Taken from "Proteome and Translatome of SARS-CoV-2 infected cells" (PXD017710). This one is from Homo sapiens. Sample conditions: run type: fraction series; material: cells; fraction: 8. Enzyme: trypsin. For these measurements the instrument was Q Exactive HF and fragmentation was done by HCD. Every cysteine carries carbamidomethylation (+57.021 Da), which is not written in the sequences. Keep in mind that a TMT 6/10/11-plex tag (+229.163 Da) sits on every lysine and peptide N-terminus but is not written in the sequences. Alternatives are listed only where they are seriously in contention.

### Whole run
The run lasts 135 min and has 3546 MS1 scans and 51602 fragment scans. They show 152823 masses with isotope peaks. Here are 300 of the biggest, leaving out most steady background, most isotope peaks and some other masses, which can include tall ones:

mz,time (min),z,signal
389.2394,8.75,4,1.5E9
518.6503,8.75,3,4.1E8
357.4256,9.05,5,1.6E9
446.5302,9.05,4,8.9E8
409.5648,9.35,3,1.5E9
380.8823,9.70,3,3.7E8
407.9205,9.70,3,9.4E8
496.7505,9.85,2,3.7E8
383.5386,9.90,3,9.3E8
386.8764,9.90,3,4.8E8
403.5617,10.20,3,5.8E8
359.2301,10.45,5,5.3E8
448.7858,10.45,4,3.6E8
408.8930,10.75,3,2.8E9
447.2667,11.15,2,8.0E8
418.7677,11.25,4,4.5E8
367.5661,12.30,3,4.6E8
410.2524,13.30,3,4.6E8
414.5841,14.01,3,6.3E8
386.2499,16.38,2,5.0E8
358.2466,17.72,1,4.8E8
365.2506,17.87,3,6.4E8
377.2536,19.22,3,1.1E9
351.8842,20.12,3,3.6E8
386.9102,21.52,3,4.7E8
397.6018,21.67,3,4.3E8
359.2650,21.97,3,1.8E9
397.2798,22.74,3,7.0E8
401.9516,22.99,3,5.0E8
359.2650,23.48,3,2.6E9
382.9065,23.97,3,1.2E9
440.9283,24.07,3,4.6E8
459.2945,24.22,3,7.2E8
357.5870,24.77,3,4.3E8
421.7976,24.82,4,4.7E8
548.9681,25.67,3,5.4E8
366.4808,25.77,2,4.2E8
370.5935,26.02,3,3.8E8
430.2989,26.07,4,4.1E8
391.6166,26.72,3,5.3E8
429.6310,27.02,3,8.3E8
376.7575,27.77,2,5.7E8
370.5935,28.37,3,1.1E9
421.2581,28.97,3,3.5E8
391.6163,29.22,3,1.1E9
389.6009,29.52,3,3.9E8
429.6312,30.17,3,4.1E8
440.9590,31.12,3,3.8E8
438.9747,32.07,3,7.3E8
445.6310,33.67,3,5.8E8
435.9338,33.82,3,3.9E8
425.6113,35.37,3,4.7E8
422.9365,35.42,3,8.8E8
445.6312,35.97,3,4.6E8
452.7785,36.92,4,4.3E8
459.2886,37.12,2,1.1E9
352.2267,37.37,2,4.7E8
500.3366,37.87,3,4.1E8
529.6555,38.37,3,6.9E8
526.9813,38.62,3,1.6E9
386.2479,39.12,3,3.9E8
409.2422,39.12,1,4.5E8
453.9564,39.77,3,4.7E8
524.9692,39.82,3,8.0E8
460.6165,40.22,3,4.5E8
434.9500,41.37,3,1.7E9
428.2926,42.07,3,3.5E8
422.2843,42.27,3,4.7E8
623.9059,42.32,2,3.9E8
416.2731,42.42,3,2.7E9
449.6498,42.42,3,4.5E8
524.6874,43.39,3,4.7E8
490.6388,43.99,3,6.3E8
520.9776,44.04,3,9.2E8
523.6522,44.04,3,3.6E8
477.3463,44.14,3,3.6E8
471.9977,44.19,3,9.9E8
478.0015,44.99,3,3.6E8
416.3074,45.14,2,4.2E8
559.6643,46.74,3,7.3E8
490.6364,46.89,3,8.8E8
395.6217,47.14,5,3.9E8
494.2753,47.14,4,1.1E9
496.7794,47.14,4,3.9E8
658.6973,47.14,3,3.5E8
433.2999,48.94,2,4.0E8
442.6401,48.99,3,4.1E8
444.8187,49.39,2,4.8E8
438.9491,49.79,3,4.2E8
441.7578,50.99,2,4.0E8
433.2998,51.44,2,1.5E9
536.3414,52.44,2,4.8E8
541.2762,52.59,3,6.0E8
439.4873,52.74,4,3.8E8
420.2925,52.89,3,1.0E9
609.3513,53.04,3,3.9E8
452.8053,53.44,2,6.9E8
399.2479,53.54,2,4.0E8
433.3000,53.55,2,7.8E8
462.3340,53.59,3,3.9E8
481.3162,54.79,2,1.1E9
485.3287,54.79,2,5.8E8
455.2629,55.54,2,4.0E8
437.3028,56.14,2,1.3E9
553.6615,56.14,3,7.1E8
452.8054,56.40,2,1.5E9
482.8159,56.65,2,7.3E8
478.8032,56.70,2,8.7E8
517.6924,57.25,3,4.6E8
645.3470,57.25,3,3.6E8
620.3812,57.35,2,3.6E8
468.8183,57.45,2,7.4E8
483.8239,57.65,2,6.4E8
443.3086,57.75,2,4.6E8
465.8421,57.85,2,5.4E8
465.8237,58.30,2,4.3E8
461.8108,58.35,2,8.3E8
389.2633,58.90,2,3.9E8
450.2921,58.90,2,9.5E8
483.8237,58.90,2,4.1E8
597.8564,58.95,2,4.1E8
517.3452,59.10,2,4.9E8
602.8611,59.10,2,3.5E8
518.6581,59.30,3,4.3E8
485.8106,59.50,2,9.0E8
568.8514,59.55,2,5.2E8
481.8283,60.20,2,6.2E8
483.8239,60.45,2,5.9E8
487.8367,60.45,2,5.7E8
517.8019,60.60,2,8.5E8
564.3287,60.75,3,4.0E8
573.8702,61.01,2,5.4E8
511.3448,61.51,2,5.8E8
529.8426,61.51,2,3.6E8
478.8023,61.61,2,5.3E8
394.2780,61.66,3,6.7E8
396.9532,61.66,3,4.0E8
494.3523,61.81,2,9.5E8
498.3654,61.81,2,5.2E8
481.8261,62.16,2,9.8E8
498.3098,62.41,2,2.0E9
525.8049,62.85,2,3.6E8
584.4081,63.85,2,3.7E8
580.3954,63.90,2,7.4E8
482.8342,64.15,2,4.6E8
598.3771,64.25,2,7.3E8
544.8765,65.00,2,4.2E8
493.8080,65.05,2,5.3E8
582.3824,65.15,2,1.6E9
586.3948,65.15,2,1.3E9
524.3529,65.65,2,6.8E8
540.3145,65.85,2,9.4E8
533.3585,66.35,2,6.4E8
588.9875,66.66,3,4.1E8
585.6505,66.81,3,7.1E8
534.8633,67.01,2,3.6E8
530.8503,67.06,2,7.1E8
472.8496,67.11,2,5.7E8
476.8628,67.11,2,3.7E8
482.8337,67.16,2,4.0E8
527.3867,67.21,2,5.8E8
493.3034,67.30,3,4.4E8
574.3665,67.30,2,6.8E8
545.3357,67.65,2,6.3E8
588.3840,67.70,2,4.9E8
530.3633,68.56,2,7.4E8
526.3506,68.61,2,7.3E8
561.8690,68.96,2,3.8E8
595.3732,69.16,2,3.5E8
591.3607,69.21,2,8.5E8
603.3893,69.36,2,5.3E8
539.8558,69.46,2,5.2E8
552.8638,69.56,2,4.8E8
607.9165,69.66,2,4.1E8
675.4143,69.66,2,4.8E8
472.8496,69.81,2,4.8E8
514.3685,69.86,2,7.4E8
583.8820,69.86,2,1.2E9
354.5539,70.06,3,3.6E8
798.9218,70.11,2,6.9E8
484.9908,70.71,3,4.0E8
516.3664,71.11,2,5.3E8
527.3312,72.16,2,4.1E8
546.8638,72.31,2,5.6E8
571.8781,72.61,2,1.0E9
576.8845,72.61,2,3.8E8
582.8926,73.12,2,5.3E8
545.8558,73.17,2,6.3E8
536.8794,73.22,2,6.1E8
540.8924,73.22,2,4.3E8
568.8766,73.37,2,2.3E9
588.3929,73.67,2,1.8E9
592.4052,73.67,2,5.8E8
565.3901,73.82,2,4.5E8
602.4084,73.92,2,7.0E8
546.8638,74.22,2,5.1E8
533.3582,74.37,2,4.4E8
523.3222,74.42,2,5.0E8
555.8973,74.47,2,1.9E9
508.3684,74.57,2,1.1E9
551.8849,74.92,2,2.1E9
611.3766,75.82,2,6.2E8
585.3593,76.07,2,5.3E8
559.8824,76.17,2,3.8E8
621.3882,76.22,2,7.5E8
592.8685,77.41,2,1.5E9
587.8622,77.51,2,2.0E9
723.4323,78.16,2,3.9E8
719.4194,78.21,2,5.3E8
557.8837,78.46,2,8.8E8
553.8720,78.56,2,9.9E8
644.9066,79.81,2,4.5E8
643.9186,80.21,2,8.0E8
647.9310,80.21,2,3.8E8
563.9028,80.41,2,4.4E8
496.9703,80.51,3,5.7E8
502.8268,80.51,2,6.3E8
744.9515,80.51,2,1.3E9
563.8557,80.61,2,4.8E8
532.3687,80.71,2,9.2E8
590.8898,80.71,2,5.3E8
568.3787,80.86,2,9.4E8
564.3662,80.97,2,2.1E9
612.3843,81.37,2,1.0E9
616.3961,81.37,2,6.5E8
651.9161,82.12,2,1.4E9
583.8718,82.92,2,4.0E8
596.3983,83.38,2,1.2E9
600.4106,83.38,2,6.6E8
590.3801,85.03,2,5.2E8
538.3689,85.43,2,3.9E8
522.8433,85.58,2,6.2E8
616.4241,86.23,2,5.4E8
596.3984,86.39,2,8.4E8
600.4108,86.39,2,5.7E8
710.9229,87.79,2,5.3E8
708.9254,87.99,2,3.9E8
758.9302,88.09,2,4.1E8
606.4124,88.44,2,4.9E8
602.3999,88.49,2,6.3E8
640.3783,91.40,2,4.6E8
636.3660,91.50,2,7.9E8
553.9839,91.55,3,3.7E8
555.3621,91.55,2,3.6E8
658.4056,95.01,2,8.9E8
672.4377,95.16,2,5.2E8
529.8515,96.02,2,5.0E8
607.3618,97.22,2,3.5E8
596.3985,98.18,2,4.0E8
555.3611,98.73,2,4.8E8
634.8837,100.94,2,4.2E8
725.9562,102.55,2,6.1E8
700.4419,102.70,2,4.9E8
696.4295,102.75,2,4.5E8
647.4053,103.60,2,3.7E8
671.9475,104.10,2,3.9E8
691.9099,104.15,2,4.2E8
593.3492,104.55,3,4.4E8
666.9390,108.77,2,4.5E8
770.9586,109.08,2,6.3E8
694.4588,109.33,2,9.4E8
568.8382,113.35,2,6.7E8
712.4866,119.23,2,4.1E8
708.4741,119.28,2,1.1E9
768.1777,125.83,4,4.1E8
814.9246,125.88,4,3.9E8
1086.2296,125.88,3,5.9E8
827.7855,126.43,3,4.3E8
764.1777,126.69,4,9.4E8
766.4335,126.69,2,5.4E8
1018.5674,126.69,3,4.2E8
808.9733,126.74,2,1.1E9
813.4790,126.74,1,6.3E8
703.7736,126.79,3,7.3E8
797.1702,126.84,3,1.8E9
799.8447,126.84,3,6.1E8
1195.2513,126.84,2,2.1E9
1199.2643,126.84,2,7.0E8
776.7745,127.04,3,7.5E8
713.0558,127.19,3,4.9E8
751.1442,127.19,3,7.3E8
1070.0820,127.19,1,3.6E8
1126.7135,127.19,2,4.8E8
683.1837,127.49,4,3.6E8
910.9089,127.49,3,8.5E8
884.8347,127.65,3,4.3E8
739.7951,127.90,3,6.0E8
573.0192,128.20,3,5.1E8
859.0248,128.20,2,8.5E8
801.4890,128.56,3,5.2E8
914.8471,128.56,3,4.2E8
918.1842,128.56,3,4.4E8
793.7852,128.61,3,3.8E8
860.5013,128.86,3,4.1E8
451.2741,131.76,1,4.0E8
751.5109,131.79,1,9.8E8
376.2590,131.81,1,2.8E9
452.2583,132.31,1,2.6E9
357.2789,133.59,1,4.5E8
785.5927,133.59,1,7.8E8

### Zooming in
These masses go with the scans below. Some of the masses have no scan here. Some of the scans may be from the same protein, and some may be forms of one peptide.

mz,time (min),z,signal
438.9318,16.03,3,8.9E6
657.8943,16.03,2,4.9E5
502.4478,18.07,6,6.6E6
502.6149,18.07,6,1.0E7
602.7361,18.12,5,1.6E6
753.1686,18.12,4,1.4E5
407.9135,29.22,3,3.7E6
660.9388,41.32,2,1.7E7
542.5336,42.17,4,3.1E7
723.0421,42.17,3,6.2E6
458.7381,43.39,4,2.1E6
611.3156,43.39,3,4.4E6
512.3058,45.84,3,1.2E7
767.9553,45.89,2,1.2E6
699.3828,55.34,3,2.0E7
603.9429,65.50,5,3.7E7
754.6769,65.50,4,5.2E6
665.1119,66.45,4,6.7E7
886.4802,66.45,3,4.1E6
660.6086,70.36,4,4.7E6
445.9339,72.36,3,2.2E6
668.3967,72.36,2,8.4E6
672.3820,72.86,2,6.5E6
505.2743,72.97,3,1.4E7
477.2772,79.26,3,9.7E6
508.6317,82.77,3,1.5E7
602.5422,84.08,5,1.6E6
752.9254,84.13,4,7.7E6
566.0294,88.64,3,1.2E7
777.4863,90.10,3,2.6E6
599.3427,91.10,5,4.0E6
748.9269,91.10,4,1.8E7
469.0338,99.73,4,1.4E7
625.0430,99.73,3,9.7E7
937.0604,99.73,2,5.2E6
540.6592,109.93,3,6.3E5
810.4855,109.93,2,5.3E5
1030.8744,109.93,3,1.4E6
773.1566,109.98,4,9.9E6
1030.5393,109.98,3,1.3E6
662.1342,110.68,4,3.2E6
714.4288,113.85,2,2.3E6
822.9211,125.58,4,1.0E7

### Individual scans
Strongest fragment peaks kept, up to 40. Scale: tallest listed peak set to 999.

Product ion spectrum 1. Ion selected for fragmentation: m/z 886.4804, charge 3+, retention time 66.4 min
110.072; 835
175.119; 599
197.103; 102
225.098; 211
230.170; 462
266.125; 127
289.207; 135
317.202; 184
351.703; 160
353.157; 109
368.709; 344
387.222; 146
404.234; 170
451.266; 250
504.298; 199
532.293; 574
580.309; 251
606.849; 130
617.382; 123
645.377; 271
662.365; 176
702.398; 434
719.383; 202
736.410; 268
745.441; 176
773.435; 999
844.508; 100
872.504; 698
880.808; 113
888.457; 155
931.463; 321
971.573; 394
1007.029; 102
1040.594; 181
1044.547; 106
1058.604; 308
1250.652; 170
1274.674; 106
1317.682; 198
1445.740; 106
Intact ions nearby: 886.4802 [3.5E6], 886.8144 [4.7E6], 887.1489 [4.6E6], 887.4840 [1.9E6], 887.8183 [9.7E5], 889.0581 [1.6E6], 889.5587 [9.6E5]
Call: SSQIGAVVSHQSSVIPDREYLR
Confidence in the match: near certain
Protein: Pyridoxine-5'-phosphate oxidase (PNPO, Q9NVS9)
Interpreted peaks:
mz,ion
110.072,imm(H)
175.119,y1
197.103,internal SH-28
225.098,internal SH
230.170,cleaved tag
266.125,internal HQ
289.207,a1
317.202,b1
353.157,internal SHQ
368.709,y5(2+)
387.222,internal SSVI
404.234,b2
451.266,y3
504.298,a3
532.293,b3
580.309,y4
617.382,a4
645.377,b4
662.365,b11(2+)
702.398,b5
719.383,y5-17
736.410,y5
745.441,a6
773.435,b6
844.508,a7
872.504,b7
880.808,p-17(3+)
931.463,y7-17
971.573,b8
1007.029,y18(2+)
1040.594,b9-18
1044.547,y8-17
1058.604,b9
1317.682,y11-17
1445.740,y12-17

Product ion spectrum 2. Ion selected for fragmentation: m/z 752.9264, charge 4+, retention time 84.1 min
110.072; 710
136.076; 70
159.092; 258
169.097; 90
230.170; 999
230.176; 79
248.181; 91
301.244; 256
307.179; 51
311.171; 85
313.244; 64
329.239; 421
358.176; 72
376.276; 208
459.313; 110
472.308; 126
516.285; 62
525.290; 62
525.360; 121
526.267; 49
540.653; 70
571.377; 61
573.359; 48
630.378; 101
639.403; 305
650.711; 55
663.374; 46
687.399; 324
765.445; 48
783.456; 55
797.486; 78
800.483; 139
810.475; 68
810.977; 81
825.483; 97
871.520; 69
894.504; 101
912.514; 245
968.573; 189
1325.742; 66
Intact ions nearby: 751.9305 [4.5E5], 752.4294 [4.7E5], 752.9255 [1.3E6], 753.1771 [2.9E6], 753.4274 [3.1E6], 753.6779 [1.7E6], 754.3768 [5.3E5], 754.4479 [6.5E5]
Call: VPVNWSHVNKPPYPALGGNM[Oxidation]K
Confidence in the match: very likely
Protein: Plastin-1 (PLS1, Q14651)
Interpreted peaks:
mz,ion
110.072,imm(H)
136.076,imm(Y)
159.092,imm(W)
169.097,internal PA
230.170,cleaved tag
301.244,a1
311.171,internal PVN
329.239,b1
358.176,internal PPY
376.276,y1
459.313,y2-64
472.308,internal NK
516.285,b7-18(2+)
525.290,b7(2+)
525.360,b3
526.267,internal PPYPA
540.653,b10(3+)
571.377,internal VNK
573.359,y3-64
630.378,y4-64
639.403,b4
687.399,y5-64
797.486,a5
800.483,y6-64
810.475,b10(2+)
810.977,b10(2+) isotope
825.483,b5
871.520,y7-64
894.504,b6-18
912.514,b6
968.573,y8-64
1325.742,y11-64

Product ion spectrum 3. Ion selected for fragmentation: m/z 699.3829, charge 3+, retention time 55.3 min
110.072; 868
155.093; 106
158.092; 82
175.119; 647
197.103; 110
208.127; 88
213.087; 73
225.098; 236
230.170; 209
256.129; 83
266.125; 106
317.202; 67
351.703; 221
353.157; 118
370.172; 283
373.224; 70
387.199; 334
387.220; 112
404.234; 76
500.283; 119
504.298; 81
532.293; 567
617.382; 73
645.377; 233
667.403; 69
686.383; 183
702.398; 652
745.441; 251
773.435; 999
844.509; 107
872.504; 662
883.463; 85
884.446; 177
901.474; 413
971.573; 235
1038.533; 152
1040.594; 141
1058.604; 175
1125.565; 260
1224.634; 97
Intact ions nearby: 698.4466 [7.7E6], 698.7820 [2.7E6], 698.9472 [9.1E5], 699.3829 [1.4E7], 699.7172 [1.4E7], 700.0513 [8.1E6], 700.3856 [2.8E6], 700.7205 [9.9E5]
Compared with scan 1, the neutral mass is about 561.29 Da lighter. Shared peaks include that scan's b3, b4, b5, b6, b7, b8, b9 and y1.
Call: SSQIGAVVSHQSSVIPDR
Confidence in the match: near certain
Protein: Pyridoxine-5'-phosphate oxidase (PNPO, Q9NVS9)
Interpreted peaks:
mz,ion
110.072,imm(H)
158.092,y1-17
175.119,y1
197.103,internal SH-28
213.087,internal PD
225.098,internal SH
230.170,cleaved tag
266.125,internal HQ
317.202,b1
353.157,internal SHQ
370.172,y3-17
387.199,y3
404.234,b2
500.283,y4
504.298,a3
532.293,b3
617.382,a4
645.377,b4
686.383,y6
702.398,b5
745.441,a6
773.435,b6
844.509,a7
872.504,b7
883.463,y8-18
884.446,y8-17
901.474,y8
971.573,b8
1038.533,y9
1040.594,b9-18
1058.604,b9
1125.565,y10
1224.634,y11

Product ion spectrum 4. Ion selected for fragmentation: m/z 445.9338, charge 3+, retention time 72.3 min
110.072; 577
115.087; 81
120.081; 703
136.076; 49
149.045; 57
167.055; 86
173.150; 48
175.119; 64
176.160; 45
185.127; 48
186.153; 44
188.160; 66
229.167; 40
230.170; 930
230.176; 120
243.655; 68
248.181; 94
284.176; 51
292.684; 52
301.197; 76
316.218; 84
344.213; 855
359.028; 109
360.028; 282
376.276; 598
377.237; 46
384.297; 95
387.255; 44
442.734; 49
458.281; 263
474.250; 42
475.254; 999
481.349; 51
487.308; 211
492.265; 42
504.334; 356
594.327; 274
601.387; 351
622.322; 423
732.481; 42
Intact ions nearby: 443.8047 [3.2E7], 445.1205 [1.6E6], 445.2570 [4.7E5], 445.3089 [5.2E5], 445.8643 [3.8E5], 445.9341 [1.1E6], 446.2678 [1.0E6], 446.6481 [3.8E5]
Call: NMFLPQK
Confidence in the match: near certain
Protein: Cullin-5 (CUL5, Q93034)
Interpreted peaks:
mz,ion
120.081,imm(F)
230.170,cleaved tag
292.684,y3-17(2+)
301.197,y3(2+)
316.218,a1
344.213,b1
376.276,y1
475.254,b2
487.308,y2-17
504.334,y2
594.327,a3
601.387,y3
622.322,b3

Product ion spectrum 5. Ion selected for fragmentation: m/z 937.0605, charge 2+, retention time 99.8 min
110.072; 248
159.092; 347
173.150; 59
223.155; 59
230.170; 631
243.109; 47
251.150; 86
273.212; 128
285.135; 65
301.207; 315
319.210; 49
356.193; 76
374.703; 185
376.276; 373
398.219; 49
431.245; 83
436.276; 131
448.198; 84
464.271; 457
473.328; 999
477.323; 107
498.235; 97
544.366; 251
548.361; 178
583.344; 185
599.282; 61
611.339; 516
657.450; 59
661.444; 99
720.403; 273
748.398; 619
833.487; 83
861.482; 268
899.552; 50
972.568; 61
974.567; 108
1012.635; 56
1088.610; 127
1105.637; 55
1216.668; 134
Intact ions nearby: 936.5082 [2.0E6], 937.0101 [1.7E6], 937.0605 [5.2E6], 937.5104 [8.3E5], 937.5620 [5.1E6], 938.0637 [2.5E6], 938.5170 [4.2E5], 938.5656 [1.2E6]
Call: AYFHLLNQIAPK
Confidence in the match: near certain
Protein: Plastin-1 (PLS1, Q14651) (or a close relative)
Interpreted peaks:
mz,ion
110.072,imm(H)
223.155,internal HL-28
230.170,cleaved tag
243.109,internal NQ
251.150,internal HL
273.212,a1
285.135,internal FH
301.207,b1
356.193,internal LNQ
376.276,y1
398.219,internal FHL
436.276,a2
448.198,internal YFH
464.271,b2
473.328,y2
544.366,y3
583.344,a3
611.339,b3
657.450,y4
720.403,a4
748.398,b4
833.487,a5
861.482,b5
899.552,y6
974.567,b6
1012.635,y7
1088.610,b7
1216.668,b8

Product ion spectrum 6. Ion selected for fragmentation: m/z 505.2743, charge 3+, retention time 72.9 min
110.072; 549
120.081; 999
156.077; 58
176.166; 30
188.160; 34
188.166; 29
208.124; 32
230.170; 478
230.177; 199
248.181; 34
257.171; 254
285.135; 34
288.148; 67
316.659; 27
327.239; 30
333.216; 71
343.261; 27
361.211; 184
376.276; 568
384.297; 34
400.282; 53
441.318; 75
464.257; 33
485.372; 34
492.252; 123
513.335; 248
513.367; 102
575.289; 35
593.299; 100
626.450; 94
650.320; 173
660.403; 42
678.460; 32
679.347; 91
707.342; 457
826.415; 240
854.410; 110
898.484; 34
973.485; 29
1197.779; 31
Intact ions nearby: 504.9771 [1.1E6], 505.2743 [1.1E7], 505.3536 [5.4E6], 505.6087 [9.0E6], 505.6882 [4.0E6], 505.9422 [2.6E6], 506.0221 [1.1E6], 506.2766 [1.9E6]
Call: MMTGGFFHK
Confidence in the match: near certain
Protein: 4-aminobutyrate aminotransferase, mitochondrial (ABAT, P80404)
Interpreted peaks:
mz,ion
110.072,imm(H)
120.081,imm(F)
230.170,cleaved tag
257.171,y2(2+)
285.135,internal FH
333.216,a1
361.211,b1
376.276,y1
464.257,a2
492.252,b2
513.335,y2
575.289,b3-18
593.299,b3
650.320,b4
660.403,y3
679.347,a5
707.342,b5
826.415,a6
854.410,b6

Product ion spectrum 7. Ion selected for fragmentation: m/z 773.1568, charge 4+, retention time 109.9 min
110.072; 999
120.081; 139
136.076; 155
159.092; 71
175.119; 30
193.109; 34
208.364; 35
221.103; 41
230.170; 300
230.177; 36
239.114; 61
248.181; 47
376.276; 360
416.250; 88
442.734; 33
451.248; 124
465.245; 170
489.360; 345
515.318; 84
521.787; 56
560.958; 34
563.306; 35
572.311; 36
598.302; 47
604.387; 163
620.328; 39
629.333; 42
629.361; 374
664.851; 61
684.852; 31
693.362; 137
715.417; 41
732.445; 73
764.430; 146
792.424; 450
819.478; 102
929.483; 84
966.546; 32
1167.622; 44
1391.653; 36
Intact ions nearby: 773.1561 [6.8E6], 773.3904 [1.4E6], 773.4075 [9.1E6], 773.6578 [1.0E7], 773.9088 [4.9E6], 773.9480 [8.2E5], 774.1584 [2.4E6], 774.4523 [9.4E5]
Call: WVNYHLTNAGWHTISNFSQDIK
Confidence in the match: near certain
Protein: Plastin-1 (PLS1, Q14651)
Interpreted peaks:
mz,ion
110.072,imm(H)
120.081,imm(F)
136.076,imm(Y)
159.092,imm(W)
221.103,internal HT-18
230.170,cleaved tag
239.114,internal HT
376.276,y1
416.250,b1
465.245,b5(2+)
489.360,y2
515.318,b2
521.787,b6(2+)
563.306,b7-18(2+)
572.311,b7(2+)
604.387,y3
620.328,b8-18(2+)
629.333,b8(2+)
629.361,b3
664.851,b9(2+)
684.852,b10-17(2+)
693.362,b10(2+)
715.417,y4-17
732.445,y4
764.430,a4
792.424,b4
819.478,y5
929.483,b5
966.546,y6
1167.622,y8

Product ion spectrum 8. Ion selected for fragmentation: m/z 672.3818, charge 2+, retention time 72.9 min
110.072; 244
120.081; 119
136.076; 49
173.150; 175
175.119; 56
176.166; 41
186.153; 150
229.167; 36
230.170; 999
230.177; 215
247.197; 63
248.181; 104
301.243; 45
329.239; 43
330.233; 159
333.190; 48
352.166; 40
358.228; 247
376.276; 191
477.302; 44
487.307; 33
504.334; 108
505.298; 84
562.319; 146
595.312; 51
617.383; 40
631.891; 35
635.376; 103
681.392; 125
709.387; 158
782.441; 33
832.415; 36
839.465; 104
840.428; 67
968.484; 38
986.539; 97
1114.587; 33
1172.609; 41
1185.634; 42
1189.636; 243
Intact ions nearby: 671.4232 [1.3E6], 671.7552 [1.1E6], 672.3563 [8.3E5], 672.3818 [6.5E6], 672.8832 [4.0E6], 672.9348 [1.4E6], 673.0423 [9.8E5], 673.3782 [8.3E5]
Call: QFGFMQK
Confidence in the match: near certain
Protein: Inositol 1,4,5-trisphosphate-gated calcium channel ITPR1 (ITPR1, Q14643)
Interpreted peaks:
mz,ion
120.081,imm(F)
230.170,cleaved tag
330.233,a1
352.166,internal FGF
358.228,b1
376.276,y1
477.302,a2
487.307,y2-17
504.334,y2
505.298,b2
562.319,b3
635.376,y3
681.392,a4
709.387,b4
782.441,y4
839.465,y5
840.428,b5
968.484,b6
986.539,y6

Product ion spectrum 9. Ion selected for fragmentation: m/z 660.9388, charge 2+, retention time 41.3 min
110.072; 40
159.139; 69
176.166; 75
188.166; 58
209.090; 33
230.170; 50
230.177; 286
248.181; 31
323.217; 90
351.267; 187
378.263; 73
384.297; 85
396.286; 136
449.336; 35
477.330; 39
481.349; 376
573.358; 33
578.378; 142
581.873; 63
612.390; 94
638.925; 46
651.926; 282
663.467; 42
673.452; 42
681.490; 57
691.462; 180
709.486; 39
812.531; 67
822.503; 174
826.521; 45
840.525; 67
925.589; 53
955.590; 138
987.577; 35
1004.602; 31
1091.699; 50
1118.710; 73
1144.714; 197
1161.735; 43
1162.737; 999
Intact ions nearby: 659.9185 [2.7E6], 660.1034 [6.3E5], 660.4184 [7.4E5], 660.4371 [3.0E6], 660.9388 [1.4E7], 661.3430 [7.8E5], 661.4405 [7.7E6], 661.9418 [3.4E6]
Call: unknown

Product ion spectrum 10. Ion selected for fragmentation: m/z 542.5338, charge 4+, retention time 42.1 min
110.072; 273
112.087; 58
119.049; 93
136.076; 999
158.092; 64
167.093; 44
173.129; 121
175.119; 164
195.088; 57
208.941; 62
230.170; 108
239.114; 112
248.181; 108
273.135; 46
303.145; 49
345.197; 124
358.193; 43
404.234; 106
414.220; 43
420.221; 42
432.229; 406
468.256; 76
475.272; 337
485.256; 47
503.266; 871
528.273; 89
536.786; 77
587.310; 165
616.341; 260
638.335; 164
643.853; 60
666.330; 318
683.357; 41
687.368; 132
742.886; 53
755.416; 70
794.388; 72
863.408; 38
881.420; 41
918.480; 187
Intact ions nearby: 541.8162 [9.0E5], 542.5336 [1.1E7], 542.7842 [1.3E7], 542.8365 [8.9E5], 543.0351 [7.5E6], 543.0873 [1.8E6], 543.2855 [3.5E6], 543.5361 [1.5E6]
Call: DSAYQSITHYRPVSASR
Confidence in the match: near certain
Protein: Emerin (EMD, P50402)
Interpreted peaks:
mz,ion
110.072,imm(H)
112.087,imm(R-17)
136.076,imm(Y)
158.092,y1-17
175.119,y1
230.170,cleaved tag
239.114,internal TH
345.197,b1
358.193,y9(3+)
404.234,a2
414.220,b2-18
420.221,y4
432.229,b2
468.256,y8(2+)
475.272,a3
485.256,b3-18
503.266,b3
528.273,y9-17(2+)
536.786,y9(2+)
587.310,y10(2+)
616.341,y6
638.335,a4
643.853,y11(2+)
666.330,b4
687.368,y12(2+)
742.886,y13-17(2+)
755.416,y7-17
794.388,b5
863.408,b6-18
881.420,b6
918.480,y8-17

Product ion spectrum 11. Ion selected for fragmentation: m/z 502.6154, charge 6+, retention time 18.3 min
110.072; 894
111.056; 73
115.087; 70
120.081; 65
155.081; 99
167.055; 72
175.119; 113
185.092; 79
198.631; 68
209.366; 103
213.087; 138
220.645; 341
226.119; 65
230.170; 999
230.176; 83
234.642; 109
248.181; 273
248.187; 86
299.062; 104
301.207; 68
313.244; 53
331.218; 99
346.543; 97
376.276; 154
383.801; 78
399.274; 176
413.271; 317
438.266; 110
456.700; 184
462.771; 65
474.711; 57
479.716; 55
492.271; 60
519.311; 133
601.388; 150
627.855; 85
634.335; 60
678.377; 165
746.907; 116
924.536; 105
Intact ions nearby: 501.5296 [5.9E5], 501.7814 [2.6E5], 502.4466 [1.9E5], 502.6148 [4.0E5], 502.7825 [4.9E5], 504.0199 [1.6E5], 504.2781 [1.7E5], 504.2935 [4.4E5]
Call: THKPDPGTPQHTSSRPPEPQK at M+1
Confidence in the match: near certain
Protein: Tight junction protein 2 (TJP2, Q9UDY2)
Interpreted peaks:
mz,ion
110.072,imm(H)
230.170,cleaved tag
234.642,b2(2+)
331.218,b1
346.543,b5(3+)
376.276,y1
413.271,b3(2+)
462.771,y6(2+)
519.311,b5(2+)
601.388,y3
627.855,y9(2+)
678.377,y10(2+)
746.907,y11(2+)
924.536,y6

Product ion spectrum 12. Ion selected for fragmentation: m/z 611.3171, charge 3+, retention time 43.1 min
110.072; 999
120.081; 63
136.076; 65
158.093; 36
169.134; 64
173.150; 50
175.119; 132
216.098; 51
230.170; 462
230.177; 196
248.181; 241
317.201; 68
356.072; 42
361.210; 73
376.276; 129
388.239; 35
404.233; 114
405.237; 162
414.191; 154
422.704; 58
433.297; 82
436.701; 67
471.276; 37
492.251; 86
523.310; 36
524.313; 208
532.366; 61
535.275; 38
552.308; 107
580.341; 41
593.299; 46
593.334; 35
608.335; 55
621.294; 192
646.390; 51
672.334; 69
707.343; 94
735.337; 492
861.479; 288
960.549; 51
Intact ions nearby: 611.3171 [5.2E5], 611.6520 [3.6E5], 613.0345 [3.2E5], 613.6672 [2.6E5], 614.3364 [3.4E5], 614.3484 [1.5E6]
Call: MMENHVSQASVTIR
Confidence in the match: near certain
Protein: von Willebrand factor A domain-containing protein 8 (VWA8, A3KMH1)
Interpreted peaks:
mz,ion
110.072,imm(H)
158.093,y1-17
175.119,y1
216.098,internal SQ
230.170,cleaved tag
361.210,b1
436.701,b5(2+)
492.251,b2
593.299,a3
621.294,b3
646.390,y6
707.343,a4
735.337,b4
861.479,y8
960.549,y9

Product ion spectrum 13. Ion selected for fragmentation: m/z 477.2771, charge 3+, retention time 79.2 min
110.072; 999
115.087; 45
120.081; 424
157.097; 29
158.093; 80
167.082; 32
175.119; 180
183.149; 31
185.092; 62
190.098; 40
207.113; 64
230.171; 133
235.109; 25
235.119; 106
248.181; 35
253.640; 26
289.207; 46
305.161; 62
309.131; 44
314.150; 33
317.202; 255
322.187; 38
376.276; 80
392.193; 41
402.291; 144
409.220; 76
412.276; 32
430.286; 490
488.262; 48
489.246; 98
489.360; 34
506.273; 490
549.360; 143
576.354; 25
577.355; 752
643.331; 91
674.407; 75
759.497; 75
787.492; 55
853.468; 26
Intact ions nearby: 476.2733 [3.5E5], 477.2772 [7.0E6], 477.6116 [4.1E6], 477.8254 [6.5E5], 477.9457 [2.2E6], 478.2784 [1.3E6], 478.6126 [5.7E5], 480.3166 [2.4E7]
Call: SIFPIHPSFR
Confidence in the match: near certain
Protein: von Willebrand factor A domain-containing protein 8 (VWA8, A3KMH1)
Interpreted peaks:
mz,ion
110.072,imm(H)
120.081,imm(F)
157.097,internal PS-28
158.093,y1-17
167.082,internal PS-18
175.119,y1
185.092,internal PS
207.113,internal SF-28
230.171,cleaved tag
235.109,internal SF
235.119,internal HP
253.640,y4(2+)
289.207,a1
305.161,y2-17
317.202,b1
322.187,y2
392.193,y3-17
402.291,a2
409.220,y3
412.276,b2-18
430.286,b2
488.262,y4-18
489.246,y4-17
506.273,y4
549.360,a3
577.355,b3
643.331,y5
674.407,b4
759.497,a5
787.492,b5
853.468,y7

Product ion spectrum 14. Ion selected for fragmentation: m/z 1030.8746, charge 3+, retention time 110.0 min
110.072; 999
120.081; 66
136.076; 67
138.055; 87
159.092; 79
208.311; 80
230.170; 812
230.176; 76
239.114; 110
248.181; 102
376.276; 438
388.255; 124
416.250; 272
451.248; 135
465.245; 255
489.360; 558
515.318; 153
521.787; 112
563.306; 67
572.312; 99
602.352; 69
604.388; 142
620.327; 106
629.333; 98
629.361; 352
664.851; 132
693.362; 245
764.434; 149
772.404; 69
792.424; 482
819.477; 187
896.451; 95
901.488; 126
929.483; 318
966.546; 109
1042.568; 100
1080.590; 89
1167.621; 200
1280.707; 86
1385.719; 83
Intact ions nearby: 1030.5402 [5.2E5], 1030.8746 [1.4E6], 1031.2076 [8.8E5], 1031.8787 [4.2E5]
Call: WVNYHLTNAGWHTISNFSQDIK at M+1
Confidence in the match: near certain
Protein: Plastin-1 (PLS1, Q14651)
Interpreted peaks:
mz,ion
110.072,imm(H)
120.081,imm(F)
136.076,imm(Y)
159.092,imm(W)
230.170,cleaved tag
239.114,internal HT
376.276,y1
388.255,a1
416.250,b1
465.245,b5(2+)
489.360,y2
515.318,b2
521.787,b6(2+)
563.306,b7-18(2+)
572.312,b7(2+)
604.388,y3
620.327,b8-18(2+)
629.333,b8(2+)
629.361,b3
664.851,b9(2+)
693.362,b10(2+)
764.434,a4
792.424,b4
819.477,y5
896.451,b13-18(2+)
901.488,a5
929.483,b5
966.546,y6
1042.568,b6
1080.590,y7
1167.621,y8
1280.707,y9
1385.719,b10

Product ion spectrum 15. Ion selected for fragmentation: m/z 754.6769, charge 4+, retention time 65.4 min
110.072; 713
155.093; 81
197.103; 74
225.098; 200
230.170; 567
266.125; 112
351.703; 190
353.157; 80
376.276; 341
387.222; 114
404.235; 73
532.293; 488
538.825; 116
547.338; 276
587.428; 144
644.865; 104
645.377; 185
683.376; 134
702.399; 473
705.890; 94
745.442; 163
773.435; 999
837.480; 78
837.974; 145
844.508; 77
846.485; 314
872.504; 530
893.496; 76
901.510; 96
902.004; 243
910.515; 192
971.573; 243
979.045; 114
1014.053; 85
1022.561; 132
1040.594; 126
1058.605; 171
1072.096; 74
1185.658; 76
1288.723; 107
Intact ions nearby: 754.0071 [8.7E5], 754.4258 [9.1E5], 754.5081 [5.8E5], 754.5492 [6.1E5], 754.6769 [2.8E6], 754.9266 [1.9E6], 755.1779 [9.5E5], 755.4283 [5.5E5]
Call: SSQIGAVVSHQSSVIPDREYLRK at M+1
Confidence in the match: near certain
Protein: Pyridoxine-5'-phosphate oxidase (PNPO, Q9NVS9)
Interpreted peaks:
mz,ion
110.072,imm(H)
197.103,internal SH-28
225.098,internal SH
230.170,cleaved tag
266.125,internal HQ
353.157,internal SHQ
376.276,y1
387.222,internal SSVI
404.235,b2
532.293,b3
538.825,y6-17(2+)
547.338,y6(2+)
644.865,y8-17(2+)
645.377,b4
702.399,b5
745.442,a6
773.435,b6
837.480,y12-18(2+)
837.974,y12-17(2+)
844.508,a7
846.485,y12(2+)
872.504,b7
901.510,y13-18(2+)
902.004,y13-17(2+)
910.515,y13(2+)
971.573,b8
979.045,y14(2+)
1014.053,y15-17(2+)
1022.561,y15(2+)
1040.594,b9-18
1058.605,b9
1072.096,y16(2+)
1185.658,y19(2+)
1288.723,y8-17

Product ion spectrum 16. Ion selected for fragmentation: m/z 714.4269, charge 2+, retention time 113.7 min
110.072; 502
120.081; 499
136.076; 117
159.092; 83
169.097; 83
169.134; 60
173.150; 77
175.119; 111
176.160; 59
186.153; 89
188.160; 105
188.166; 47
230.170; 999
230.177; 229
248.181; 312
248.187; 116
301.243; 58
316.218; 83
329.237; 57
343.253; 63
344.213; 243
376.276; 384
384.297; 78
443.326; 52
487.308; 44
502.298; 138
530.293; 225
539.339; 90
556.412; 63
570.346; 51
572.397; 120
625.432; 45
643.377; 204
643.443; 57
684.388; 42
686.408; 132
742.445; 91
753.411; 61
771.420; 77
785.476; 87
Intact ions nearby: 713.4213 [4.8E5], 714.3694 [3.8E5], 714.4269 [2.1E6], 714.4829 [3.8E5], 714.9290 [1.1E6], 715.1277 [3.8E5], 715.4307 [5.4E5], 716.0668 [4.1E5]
Call: NWLVFYK
Confidence in the match: near certain
Protein: von Willebrand factor A domain-containing protein 8 (VWA8, A3KMH1)
Interpreted peaks:
mz,ion
120.081,imm(F)
136.076,imm(Y)
159.092,imm(W)
230.170,cleaved tag
316.218,a1
344.213,b1
376.276,y1
502.298,a2
530.293,b2
539.339,y2
643.377,b3
686.408,y3
742.445,b4
785.476,y4

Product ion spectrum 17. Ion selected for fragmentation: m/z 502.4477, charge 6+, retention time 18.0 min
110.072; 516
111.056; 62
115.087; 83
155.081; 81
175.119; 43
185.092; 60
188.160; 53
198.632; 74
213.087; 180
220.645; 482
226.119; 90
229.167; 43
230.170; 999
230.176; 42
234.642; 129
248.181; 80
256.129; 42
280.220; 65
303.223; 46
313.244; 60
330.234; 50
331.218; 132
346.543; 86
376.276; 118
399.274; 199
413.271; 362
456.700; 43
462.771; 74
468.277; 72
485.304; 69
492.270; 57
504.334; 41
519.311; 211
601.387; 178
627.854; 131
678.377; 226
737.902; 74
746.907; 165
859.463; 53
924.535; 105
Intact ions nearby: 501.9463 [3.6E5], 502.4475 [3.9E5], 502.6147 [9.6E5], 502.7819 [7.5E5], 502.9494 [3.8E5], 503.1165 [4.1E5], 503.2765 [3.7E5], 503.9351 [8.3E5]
Call: THKPDPGTPQHTSSRPPEPQK
Confidence in the match: near certain
Protein: Tight junction protein 2 (TJP2, Q9UDY2)
Interpreted peaks:
mz,ion
110.072,imm(H)
155.081,internal PG
185.092,internal PD-28
213.087,internal PD
226.119,internal PQ
230.170,cleaved tag
234.642,b2(2+)
256.129,internal PGT
303.223,a1
331.218,b1
346.543,b5(3+)
376.276,y1
413.271,b3(2+)
462.771,y6(2+)
468.277,b2
504.334,y2
519.311,b5(2+)
601.387,y3
627.854,y9(2+)
678.377,y10(2+)
737.902,y11-18(2+)
746.907,y11(2+)
859.463,y13(2+)
924.535,y6

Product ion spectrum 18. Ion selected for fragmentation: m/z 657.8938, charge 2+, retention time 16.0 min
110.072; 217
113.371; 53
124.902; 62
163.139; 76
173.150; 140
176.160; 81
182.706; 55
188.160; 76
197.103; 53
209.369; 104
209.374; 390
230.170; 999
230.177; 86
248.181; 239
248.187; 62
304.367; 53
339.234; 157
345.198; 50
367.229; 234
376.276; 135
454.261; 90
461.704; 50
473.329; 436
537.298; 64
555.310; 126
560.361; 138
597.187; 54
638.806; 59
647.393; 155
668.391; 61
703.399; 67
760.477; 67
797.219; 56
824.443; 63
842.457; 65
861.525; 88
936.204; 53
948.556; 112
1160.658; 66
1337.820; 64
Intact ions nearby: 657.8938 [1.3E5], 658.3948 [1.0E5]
Call: HSTLSSPK
Confidence in the match: near certain
Protein: Pleckstrin homology domain-containing family A member 5 (PLEKHA5, Q9HAU0)
Interpreted peaks:
mz,ion
110.072,imm(H)
230.170,cleaved tag
339.234,a1
367.229,b1
376.276,y1
454.261,b2
473.329,y2
537.298,b3-18
555.310,b3
560.361,y3
647.393,y4
668.391,b4
760.477,y5
824.443,b6-18
842.457,b6
861.525,y6
948.556,y7

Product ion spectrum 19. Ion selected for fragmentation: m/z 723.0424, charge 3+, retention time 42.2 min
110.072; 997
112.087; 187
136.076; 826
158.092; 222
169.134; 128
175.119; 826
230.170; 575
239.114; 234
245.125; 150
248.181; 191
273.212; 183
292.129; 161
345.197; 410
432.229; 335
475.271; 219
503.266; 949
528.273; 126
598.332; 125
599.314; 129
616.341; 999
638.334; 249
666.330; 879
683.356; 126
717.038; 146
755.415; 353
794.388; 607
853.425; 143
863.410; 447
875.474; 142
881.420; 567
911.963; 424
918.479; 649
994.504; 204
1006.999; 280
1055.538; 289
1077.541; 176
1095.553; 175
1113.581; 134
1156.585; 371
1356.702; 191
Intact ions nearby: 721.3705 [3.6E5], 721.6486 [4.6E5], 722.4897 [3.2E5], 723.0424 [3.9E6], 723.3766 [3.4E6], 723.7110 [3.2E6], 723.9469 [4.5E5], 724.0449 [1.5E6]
Same neutral mass as scan 10, in a different charge state and at about the same time. Shared peaks include scan 10's b1, b2, b3, b4, b5, b6, y1 and y6.
Call: DSAYQSITHYRPVSASR
Confidence in the match: near certain
Protein: Emerin (EMD, P50402)
Interpreted peaks:
mz,ion
110.072,imm(H)
112.087,imm(R-17)
136.076,imm(Y)
158.092,y1-17
175.119,y1
230.170,cleaved tag
239.114,internal TH
245.125,y2-17
292.129,internal YQ
345.197,b1
432.229,b2
475.271,a3
503.266,b3
528.273,y9-17(2+)
598.332,y6-18
599.314,y6-17
616.341,y6
638.334,a4
666.330,b4
717.038,p-18(3+)
755.415,y7-17
794.388,b5
853.425,a6
863.410,b6-18
881.420,b6
911.963,y16(2+)
918.479,y8-17
994.504,b7
1055.538,y9-17
1077.541,b8-18
1095.553,b8
1156.585,y10-17
1356.702,y12-17

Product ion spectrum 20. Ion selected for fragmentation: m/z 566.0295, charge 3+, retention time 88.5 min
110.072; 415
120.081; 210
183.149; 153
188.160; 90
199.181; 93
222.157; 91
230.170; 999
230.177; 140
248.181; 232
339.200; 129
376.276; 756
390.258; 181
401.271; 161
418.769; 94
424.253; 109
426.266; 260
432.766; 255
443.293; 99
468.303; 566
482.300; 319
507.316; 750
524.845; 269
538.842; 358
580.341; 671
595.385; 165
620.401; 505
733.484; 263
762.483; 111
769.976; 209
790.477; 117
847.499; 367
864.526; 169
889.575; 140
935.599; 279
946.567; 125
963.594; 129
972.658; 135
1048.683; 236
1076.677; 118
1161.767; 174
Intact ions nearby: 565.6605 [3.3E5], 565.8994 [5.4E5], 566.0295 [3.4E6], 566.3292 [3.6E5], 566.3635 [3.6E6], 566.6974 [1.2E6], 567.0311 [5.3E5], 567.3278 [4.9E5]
Call: GRPGPIGVLLMK
Confidence in the match: near certain
Protein: Tight junction protein 2 (TJP2, Q9UDY2)
Interpreted peaks:
mz,ion
230.170,cleaved tag
339.200,b5-17(2+)
376.276,y1
424.253,b7-17(2+)
426.266,b2-17
432.766,b7(2+)
443.293,b2
482.300,b8(2+)
507.316,y2
538.842,b9(2+)
580.341,b4-17
595.385,b10(2+)
620.401,y3
733.484,y4
790.477,b6-17
847.499,b7-17
864.526,b7
889.575,y6
935.599,a8
946.567,b8-17
963.594,b8
1048.683,a9
1076.677,b9

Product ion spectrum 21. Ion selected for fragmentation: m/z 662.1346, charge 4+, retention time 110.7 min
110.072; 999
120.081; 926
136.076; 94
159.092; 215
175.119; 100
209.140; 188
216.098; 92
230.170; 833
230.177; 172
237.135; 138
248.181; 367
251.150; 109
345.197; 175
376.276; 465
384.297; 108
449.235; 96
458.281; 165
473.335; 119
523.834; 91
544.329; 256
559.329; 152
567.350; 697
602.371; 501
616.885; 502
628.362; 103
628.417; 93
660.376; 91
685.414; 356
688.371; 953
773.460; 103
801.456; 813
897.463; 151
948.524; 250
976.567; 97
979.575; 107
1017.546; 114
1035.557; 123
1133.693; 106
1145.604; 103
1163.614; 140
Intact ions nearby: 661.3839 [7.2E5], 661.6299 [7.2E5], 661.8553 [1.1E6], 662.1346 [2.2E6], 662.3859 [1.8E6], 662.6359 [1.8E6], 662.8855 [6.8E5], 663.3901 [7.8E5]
Call: DITELFSQLHVSSKPEK
Confidence in the match: near certain
Protein: Protein FAM114A2 (FAM114A2, Q9NRY5)
Interpreted peaks:
mz,ion
110.072,imm(H)
120.081,imm(F)
209.140,internal HV-28
216.098,internal SQ
230.170,cleaved tag
237.135,internal HV
251.150,internal LH
345.197,b1
376.276,y1
458.281,b2
523.834,y5(2+)
559.329,b3
567.350,y6(2+)
602.371,y3
616.885,y7(2+)
660.376,a4
685.414,y8(2+)
688.371,b4
773.460,a5
801.456,b5
948.524,b6
979.575,y13(2+)
1017.546,b7-18
1035.557,b7
1133.693,y6
1145.604,b8-18
1163.614,b8

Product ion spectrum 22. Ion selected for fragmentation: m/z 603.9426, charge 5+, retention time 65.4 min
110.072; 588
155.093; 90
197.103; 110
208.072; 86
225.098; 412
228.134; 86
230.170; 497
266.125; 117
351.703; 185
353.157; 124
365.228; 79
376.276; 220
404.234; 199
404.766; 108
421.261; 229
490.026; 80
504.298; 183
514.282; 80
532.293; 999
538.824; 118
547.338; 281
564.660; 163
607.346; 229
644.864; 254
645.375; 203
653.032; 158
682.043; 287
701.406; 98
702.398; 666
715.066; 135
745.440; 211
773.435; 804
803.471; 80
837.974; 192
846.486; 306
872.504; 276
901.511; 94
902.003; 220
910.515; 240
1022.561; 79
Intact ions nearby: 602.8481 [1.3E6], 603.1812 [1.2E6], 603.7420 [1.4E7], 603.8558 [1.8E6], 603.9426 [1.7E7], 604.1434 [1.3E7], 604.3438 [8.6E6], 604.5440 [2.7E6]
Call: SSQIGAVVSHQSSVIPDREYLRK at M+1
Confidence in the match: near certain
Protein: Pyridoxine-5'-phosphate oxidase (PNPO, Q9NVS9)
Interpreted peaks:
mz,ion
110.072,imm(H)
197.103,internal SH-28
225.098,internal SH
228.134,internal GAV
230.170,cleaved tag
266.125,internal HQ
353.157,internal SHQ
365.228,y6(3+)
376.276,y1
404.234,b2
404.766,y4(2+)
504.298,a3
514.282,b3-18
532.293,b3
538.824,y6-17(2+)
547.338,y6(2+)
564.660,y12(3+)
607.346,y13(3+)
644.864,y8-17(2+)
645.375,b4
653.032,y14(3+)
682.043,y15(3+)
701.406,y9-17(2+)
702.398,b5
715.066,y16(3+)
745.440,a6
773.435,b6
837.974,y12-17(2+)
846.486,y12(2+)
872.504,b7
901.511,y13-18(2+)
902.003,y13-17(2+)
910.515,y13(2+)
1022.561,y15(2+)

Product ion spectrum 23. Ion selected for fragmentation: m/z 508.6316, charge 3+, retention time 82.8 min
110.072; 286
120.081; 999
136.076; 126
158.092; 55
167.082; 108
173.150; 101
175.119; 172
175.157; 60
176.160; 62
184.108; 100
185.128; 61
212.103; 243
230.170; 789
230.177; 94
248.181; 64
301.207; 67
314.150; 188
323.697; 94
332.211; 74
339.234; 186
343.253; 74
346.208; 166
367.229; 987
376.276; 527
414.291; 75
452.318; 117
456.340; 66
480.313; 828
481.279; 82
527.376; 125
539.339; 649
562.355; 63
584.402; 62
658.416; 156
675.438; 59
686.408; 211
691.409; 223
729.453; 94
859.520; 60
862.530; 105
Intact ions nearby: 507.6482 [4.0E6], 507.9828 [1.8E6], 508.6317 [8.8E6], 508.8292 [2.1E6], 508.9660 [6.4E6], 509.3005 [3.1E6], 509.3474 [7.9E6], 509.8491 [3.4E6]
Call: HLPNFFYK
Confidence in the match: near certain
Protein: tRNA (guanine-N(7)-)-methyltransferase (METTL1, Q9UBP6)
Interpreted peaks:
mz,ion
110.072,imm(H)
120.081,imm(F)
136.076,imm(Y)
184.108,internal PN-28
212.103,internal PN
230.170,cleaved tag
339.234,a1
346.208,b4(2+)
367.229,b1
376.276,y1
452.318,a2
480.313,b2
539.339,y2
686.408,y3
691.409,b4

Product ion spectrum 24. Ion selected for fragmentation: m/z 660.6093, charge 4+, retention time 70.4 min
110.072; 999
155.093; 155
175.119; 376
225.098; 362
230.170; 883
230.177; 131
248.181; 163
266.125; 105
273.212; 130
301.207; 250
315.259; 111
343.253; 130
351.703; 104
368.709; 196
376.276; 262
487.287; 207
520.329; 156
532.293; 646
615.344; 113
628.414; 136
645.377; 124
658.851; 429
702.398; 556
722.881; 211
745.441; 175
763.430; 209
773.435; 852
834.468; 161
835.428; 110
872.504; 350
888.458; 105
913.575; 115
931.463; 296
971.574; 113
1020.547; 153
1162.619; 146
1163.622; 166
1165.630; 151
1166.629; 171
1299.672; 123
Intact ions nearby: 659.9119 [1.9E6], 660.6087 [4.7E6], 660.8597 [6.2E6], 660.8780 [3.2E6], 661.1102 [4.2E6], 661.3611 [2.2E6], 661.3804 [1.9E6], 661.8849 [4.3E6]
Relative to scan 1, this peptide measures about 18.01 Da lighter. Shared peaks include that scan's b3, b4, b5, b6, b7, b8, y1 and y5(2+).
Call: SSQIGAVVSHQSS[Dehydrated]VIPDREYLR
Confidence in the match: toss-up
Also possible: SSQIGAVVSHQS[Dehydrated]SVIPDREYLR (long shot)
Protein: Pyridoxine-5'-phosphate oxidase (PNPO, Q9NVS9)
Interpreted peaks for the first candidate:
mz,ion
110.072,imm(H)
175.119,y1
225.098,internal SH
230.170,cleaved tag
266.125,internal HQ
368.709,y5(2+)
532.293,b3
645.377,b4
658.851,y11(2+)
702.398,b5
722.881,y12(2+)
745.441,a6
773.435,b6
872.504,b7
931.463,y7-17
971.574,b8
1299.672,y11-17

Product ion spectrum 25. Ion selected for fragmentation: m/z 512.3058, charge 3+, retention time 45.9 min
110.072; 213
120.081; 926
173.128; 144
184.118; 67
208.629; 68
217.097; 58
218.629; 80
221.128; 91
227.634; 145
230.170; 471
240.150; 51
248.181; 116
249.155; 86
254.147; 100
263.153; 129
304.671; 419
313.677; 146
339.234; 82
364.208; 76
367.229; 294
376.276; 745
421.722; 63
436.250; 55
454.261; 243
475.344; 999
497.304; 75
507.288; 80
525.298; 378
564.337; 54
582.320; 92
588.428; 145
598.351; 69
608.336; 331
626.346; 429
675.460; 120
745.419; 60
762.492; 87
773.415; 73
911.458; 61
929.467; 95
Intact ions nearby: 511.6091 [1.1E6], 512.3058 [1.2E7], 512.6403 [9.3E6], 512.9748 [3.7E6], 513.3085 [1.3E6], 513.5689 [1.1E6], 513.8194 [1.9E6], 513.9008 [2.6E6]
Call: HSATFSSIVK
Confidence in the match: near certain
Protein: Microtubule-associated protein 1S (MAP1S, Q66K74)
Interpreted peaks:
mz,ion
110.072,imm(H)
120.081,imm(F)
184.118,b1(2+)
218.629,b2-18(2+)
227.634,b2(2+)
230.170,cleaved tag
254.147,b3-18(2+)
263.153,b3(2+)
304.671,b4-18(2+)
313.677,b4(2+)
339.234,a1
367.229,b1
376.276,y1
421.722,b6-18(2+)
436.250,b2-18
454.261,b2
475.344,y2
497.304,a3
507.288,b3-18
525.298,b3
588.428,y3
598.351,a4
608.336,b4-18
626.346,b4
675.460,y4
745.419,a5
762.492,y5
773.415,b5
929.467,b7-18

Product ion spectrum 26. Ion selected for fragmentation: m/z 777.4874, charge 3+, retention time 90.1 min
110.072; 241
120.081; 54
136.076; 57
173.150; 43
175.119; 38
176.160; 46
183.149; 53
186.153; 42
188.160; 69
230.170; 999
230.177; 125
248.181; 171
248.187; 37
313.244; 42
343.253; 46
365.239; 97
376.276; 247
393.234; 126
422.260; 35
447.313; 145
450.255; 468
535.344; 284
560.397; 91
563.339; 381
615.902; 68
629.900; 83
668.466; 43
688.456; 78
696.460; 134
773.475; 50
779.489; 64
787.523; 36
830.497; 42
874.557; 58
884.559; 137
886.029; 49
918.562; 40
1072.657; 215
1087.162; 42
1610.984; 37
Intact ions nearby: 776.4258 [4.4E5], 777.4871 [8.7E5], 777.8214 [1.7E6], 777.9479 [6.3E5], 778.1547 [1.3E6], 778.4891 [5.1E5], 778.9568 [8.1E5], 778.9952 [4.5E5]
Call: YGIPIGAKPTSVQLAK
Confidence in the match: near certain
Protein: von Willebrand factor A domain-containing protein 8 (VWA8, A3KMH1)
Interpreted peaks:
mz,ion
136.076,imm(Y)
230.170,cleaved tag
365.239,a1
376.276,y1
393.234,b1
422.260,a2
447.313,y2
450.255,b2
535.344,a3
560.397,y3
563.339,b3
629.900,b8(2+)
688.456,y4
696.460,internal PIGAK
773.475,b5
779.489,y11(2+)
787.523,y5
830.497,b6
874.557,y6
884.559,y13(2+)
886.029,b13(2+)
1072.657,y8

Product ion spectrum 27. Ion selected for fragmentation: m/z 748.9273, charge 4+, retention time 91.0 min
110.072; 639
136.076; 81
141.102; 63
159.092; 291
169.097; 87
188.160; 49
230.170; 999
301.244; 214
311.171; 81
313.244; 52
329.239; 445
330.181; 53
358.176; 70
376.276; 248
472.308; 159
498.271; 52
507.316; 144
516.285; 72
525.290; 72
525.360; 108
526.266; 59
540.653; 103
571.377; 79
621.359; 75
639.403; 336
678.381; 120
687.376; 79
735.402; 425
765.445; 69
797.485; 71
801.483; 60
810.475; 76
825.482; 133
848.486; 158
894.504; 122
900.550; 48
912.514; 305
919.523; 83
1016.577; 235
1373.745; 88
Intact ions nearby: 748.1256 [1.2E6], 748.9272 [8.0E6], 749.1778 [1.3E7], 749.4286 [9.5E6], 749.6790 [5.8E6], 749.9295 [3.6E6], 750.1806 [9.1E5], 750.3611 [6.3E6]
Against scan 2, this peptide measures about 16.00 Da lighter. The peaks in common include scan 2's b3, b4, b5, b6, b7(2+), b10(2+), b10(3+) and y1.
Call: VPVNWSHVNKPPYPALGGNMK
Confidence in the match: near certain
Protein: Plastin-1 (PLS1, Q14651)
Interpreted peaks:
mz,ion
110.072,imm(H)
136.076,imm(Y)
141.102,internal PA-28
159.092,imm(W)
169.097,internal PA
230.170,cleaved tag
301.244,a1
311.171,internal PVN
329.239,b1
358.176,internal PPY
376.276,y1
472.308,internal NK
507.316,y2
516.285,b7-18(2+)
525.290,b7(2+)
525.360,b3
526.266,internal PPYPA
540.653,b10(3+)
571.377,internal VNK
621.359,y3
639.403,b4
678.381,y4
687.376,y11(2+)
735.402,y5
797.485,a5
810.475,b10(2+)
825.482,b5
848.486,y6
894.504,b6-18
912.514,b6
919.523,y7
1016.577,y8
1373.745,y11

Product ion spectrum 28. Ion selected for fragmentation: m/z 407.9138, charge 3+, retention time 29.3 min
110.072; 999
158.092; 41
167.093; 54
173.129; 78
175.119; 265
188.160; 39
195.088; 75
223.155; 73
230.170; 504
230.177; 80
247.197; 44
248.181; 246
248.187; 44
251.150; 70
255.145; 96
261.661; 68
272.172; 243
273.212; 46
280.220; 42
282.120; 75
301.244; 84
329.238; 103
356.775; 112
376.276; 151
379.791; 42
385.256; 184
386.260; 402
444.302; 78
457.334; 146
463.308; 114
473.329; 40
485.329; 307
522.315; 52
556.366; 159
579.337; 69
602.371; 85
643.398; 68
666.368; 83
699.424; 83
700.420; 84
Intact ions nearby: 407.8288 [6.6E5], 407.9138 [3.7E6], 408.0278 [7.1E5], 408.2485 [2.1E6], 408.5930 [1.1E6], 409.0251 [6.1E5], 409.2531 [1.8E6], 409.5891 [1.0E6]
Call: VGVASGHLPR
Confidence in the match: near certain
Protein: B box and SPRY domain-containing protein (BSPRY, Q5W0U4)
Interpreted peaks:
mz,ion
110.072,imm(H)
158.092,y1-17
167.093,internal GH-28
175.119,y1
195.088,internal GH
223.155,internal HL-28
230.170,cleaved tag
251.150,internal HL
255.145,y2-17
261.661,y4(2+)
272.172,y2
282.120,internal SGH
301.244,a1
329.238,b1
385.256,y3
386.260,b2
457.334,a3
485.329,b3
522.315,y4
556.366,b4
579.337,y5
643.398,b5
666.368,y6
700.420,b6

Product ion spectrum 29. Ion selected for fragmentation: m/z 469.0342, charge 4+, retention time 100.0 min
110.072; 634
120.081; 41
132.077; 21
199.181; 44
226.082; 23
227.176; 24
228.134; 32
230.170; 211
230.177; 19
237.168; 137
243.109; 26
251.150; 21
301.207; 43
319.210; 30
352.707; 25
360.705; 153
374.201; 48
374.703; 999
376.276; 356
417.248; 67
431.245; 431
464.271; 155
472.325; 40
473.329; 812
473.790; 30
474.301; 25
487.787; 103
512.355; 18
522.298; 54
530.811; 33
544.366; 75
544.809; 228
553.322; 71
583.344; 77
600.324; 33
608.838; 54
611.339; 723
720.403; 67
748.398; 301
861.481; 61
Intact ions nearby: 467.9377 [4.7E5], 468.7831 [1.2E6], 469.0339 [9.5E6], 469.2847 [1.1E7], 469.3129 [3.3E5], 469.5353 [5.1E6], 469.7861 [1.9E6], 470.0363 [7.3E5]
The same neutral mass as scan 5, in a different charge state and at about the same time. The peaks in common include scan 5's b1, b2, b3, b4, b5, y1, y2 and y3.
Call: AYFHLLNQIAPK
Confidence in the match: near certain
Protein: Plastin-1 (PLS1, Q14651) (or a close relative)
Interpreted peaks:
mz,ion
110.072,imm(H)
120.081,imm(F)
199.181,internal LL-28
227.176,internal LL
228.134,internal LN
230.170,cleaved tag
237.168,y2(2+)
243.109,internal NQ
251.150,internal HL
301.207,b1
374.703,b4(2+)
376.276,y1
431.245,b5(2+)
464.271,b2
473.329,y2
487.787,b6(2+)
544.366,y3
544.809,b7(2+)
583.344,a3
600.324,b8-17(2+)
608.838,b8(2+)
611.339,b3
720.403,a4
748.398,b4
861.481,b5

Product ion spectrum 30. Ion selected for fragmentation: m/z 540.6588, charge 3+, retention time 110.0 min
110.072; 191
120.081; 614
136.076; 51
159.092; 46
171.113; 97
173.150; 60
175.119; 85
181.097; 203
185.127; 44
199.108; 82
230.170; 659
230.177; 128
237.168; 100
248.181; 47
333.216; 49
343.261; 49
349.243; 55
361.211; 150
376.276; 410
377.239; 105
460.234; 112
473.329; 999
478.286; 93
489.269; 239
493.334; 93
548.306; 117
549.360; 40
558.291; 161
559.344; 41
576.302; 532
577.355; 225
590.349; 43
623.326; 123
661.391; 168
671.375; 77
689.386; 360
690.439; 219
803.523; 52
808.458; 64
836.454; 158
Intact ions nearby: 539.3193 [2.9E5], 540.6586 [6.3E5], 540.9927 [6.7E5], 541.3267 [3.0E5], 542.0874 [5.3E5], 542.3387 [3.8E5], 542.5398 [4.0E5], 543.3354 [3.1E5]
Call: MQSIFPTIPK
Confidence in the match: near certain
Protein: Transmembrane protein 242 (TMEM242, Q9NWH2)
Interpreted peaks:
mz,ion
120.081,imm(F)
171.113,internal PT-28
181.097,internal PT-18
199.108,internal PT
230.170,cleaved tag
237.168,y2(2+)
333.216,a1
361.211,b1
376.276,y1
473.329,y2
489.269,b2
548.306,a3
558.291,b3-18
576.302,b3
661.391,a4
671.375,b4-18
689.386,b4
808.458,a5
836.454,b5

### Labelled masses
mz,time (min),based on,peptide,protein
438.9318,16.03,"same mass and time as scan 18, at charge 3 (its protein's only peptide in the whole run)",HSTLSSPK,PLEKHA5 (rests on one peptide)
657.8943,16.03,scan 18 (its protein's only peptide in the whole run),HSTLSSPK,PLEKHA5 (rests on one peptide)
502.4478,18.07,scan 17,THKPDPGTPQHTSSRPPEPQK,TJP2
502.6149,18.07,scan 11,THKPDPGTPQHTSSRPPEPQK at M+1,TJP2
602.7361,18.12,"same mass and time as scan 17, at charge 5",THKPDPGTPQHTSSRPPEPQK,TJP2
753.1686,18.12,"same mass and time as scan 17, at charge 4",THKPDPGTPQHTSSRPPEPQK,TJP2
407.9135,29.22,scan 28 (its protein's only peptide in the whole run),VGVASGHLPR,BSPRY (rests on one peptide)
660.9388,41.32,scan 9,unlabelled,-
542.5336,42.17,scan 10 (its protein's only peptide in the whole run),DSAYQSITHYRPVSASR,EMD (rests on one peptide)
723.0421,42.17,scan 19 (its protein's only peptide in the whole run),DSAYQSITHYRPVSASR,EMD (rests on one peptide)
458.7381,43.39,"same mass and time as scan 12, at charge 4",MMENHVSQASVTIR,VWA8
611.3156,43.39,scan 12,MMENHVSQASVTIR,VWA8
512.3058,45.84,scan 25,HSATFSSIVK,MAP1S
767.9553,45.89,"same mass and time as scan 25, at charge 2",HSATFSSIVK,MAP1S
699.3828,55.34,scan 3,SSQIGAVVSHQSSVIPDR,PNPO
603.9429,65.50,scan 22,SSQIGAVVSHQSSVIPDREYLRK at M+1,PNPO
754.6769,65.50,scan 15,SSQIGAVVSHQSSVIPDREYLRK at M+1,PNPO
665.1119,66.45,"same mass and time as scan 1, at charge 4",SSQIGAVVSHQSSVIPDREYLR,PNPO
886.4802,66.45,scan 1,SSQIGAVVSHQSSVIPDREYLR,PNPO
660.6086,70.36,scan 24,SSQIGAVVSHQSS[Dehydrated]VIPDREYLR (site uncertain),PNPO
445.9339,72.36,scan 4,NMFLPQK,CUL5
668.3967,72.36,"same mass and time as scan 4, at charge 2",NMFLPQK,CUL5
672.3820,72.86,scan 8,QFGFMQK,ITPR1
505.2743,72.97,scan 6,MMTGGFFHK,ABAT
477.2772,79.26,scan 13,SIFPIHPSFR,VWA8
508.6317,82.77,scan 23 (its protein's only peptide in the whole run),HLPNFFYK,METTL1 (rests on one peptide)
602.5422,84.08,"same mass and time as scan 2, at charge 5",VPVNWSHVNKPPYPALGGNM[Oxidation]K,PLS1
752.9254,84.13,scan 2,VPVNWSHVNKPPYPALGGNM[Oxidation]K,PLS1
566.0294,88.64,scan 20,GRPGPIGVLLMK,TJP2
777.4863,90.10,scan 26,YGIPIGAKPTSVQLAK,VWA8
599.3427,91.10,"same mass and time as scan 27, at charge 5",VPVNWSHVNKPPYPALGGNMK,PLS1
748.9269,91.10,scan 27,VPVNWSHVNKPPYPALGGNMK,PLS1
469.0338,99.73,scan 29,AYFHLLNQIAPK,PLS1 (or a close relative)
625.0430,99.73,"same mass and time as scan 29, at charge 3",AYFHLLNQIAPK,PLS1 (or a close relative)
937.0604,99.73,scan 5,AYFHLLNQIAPK,PLS1 (or a close relative)
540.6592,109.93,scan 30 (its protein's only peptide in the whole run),MQSIFPTIPK,TMEM242 (rests on one peptide)
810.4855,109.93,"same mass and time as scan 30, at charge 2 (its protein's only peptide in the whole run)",MQSIFPTIPK,TMEM242 (rests on one peptide)
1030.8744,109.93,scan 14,WVNYHLTNAGWHTISNFSQDIK at M+1,PLS1
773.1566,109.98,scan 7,WVNYHLTNAGWHTISNFSQDIK,PLS1
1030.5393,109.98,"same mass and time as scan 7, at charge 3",WVNYHLTNAGWHTISNFSQDIK,PLS1
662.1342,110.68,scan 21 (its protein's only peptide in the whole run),DITELFSQLHVSSKPEK,FAM114A2 (rests on one peptide)
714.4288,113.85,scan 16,NWLVFYK,VWA8
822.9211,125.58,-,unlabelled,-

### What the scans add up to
- Scans 1, 3, 15, 22 and 24: 3 peptides of Pyridoxine-5'-phosphate oxidase (PNPO, Q9NVS9). These scans cover residues 164-186 of its 261 residues.
- Scans 2, 5, 7, 14, 27 and 29: 3 peptides of Plastin-1 (PLS1, Q14651). These scans cover residues 275-296, 300-311 and 436-456 of its 629 residues. 1 of the peptides could also come from a close relative.
- Scans 11, 17 and 20: 2 peptides of Tight junction protein 2 (TJP2, Q9UDY2). These scans cover residues 301-312 and 1124-1144 of its 1190 residues.
- Scans 12, 13, 16 and 26: 4 peptides of von Willebrand factor A domain-containing protein 8 (VWA8, A3KMH1). These scans cover residues 382-395, 568-577, 1023-1038 and 1238-1244 of its 1905 residues.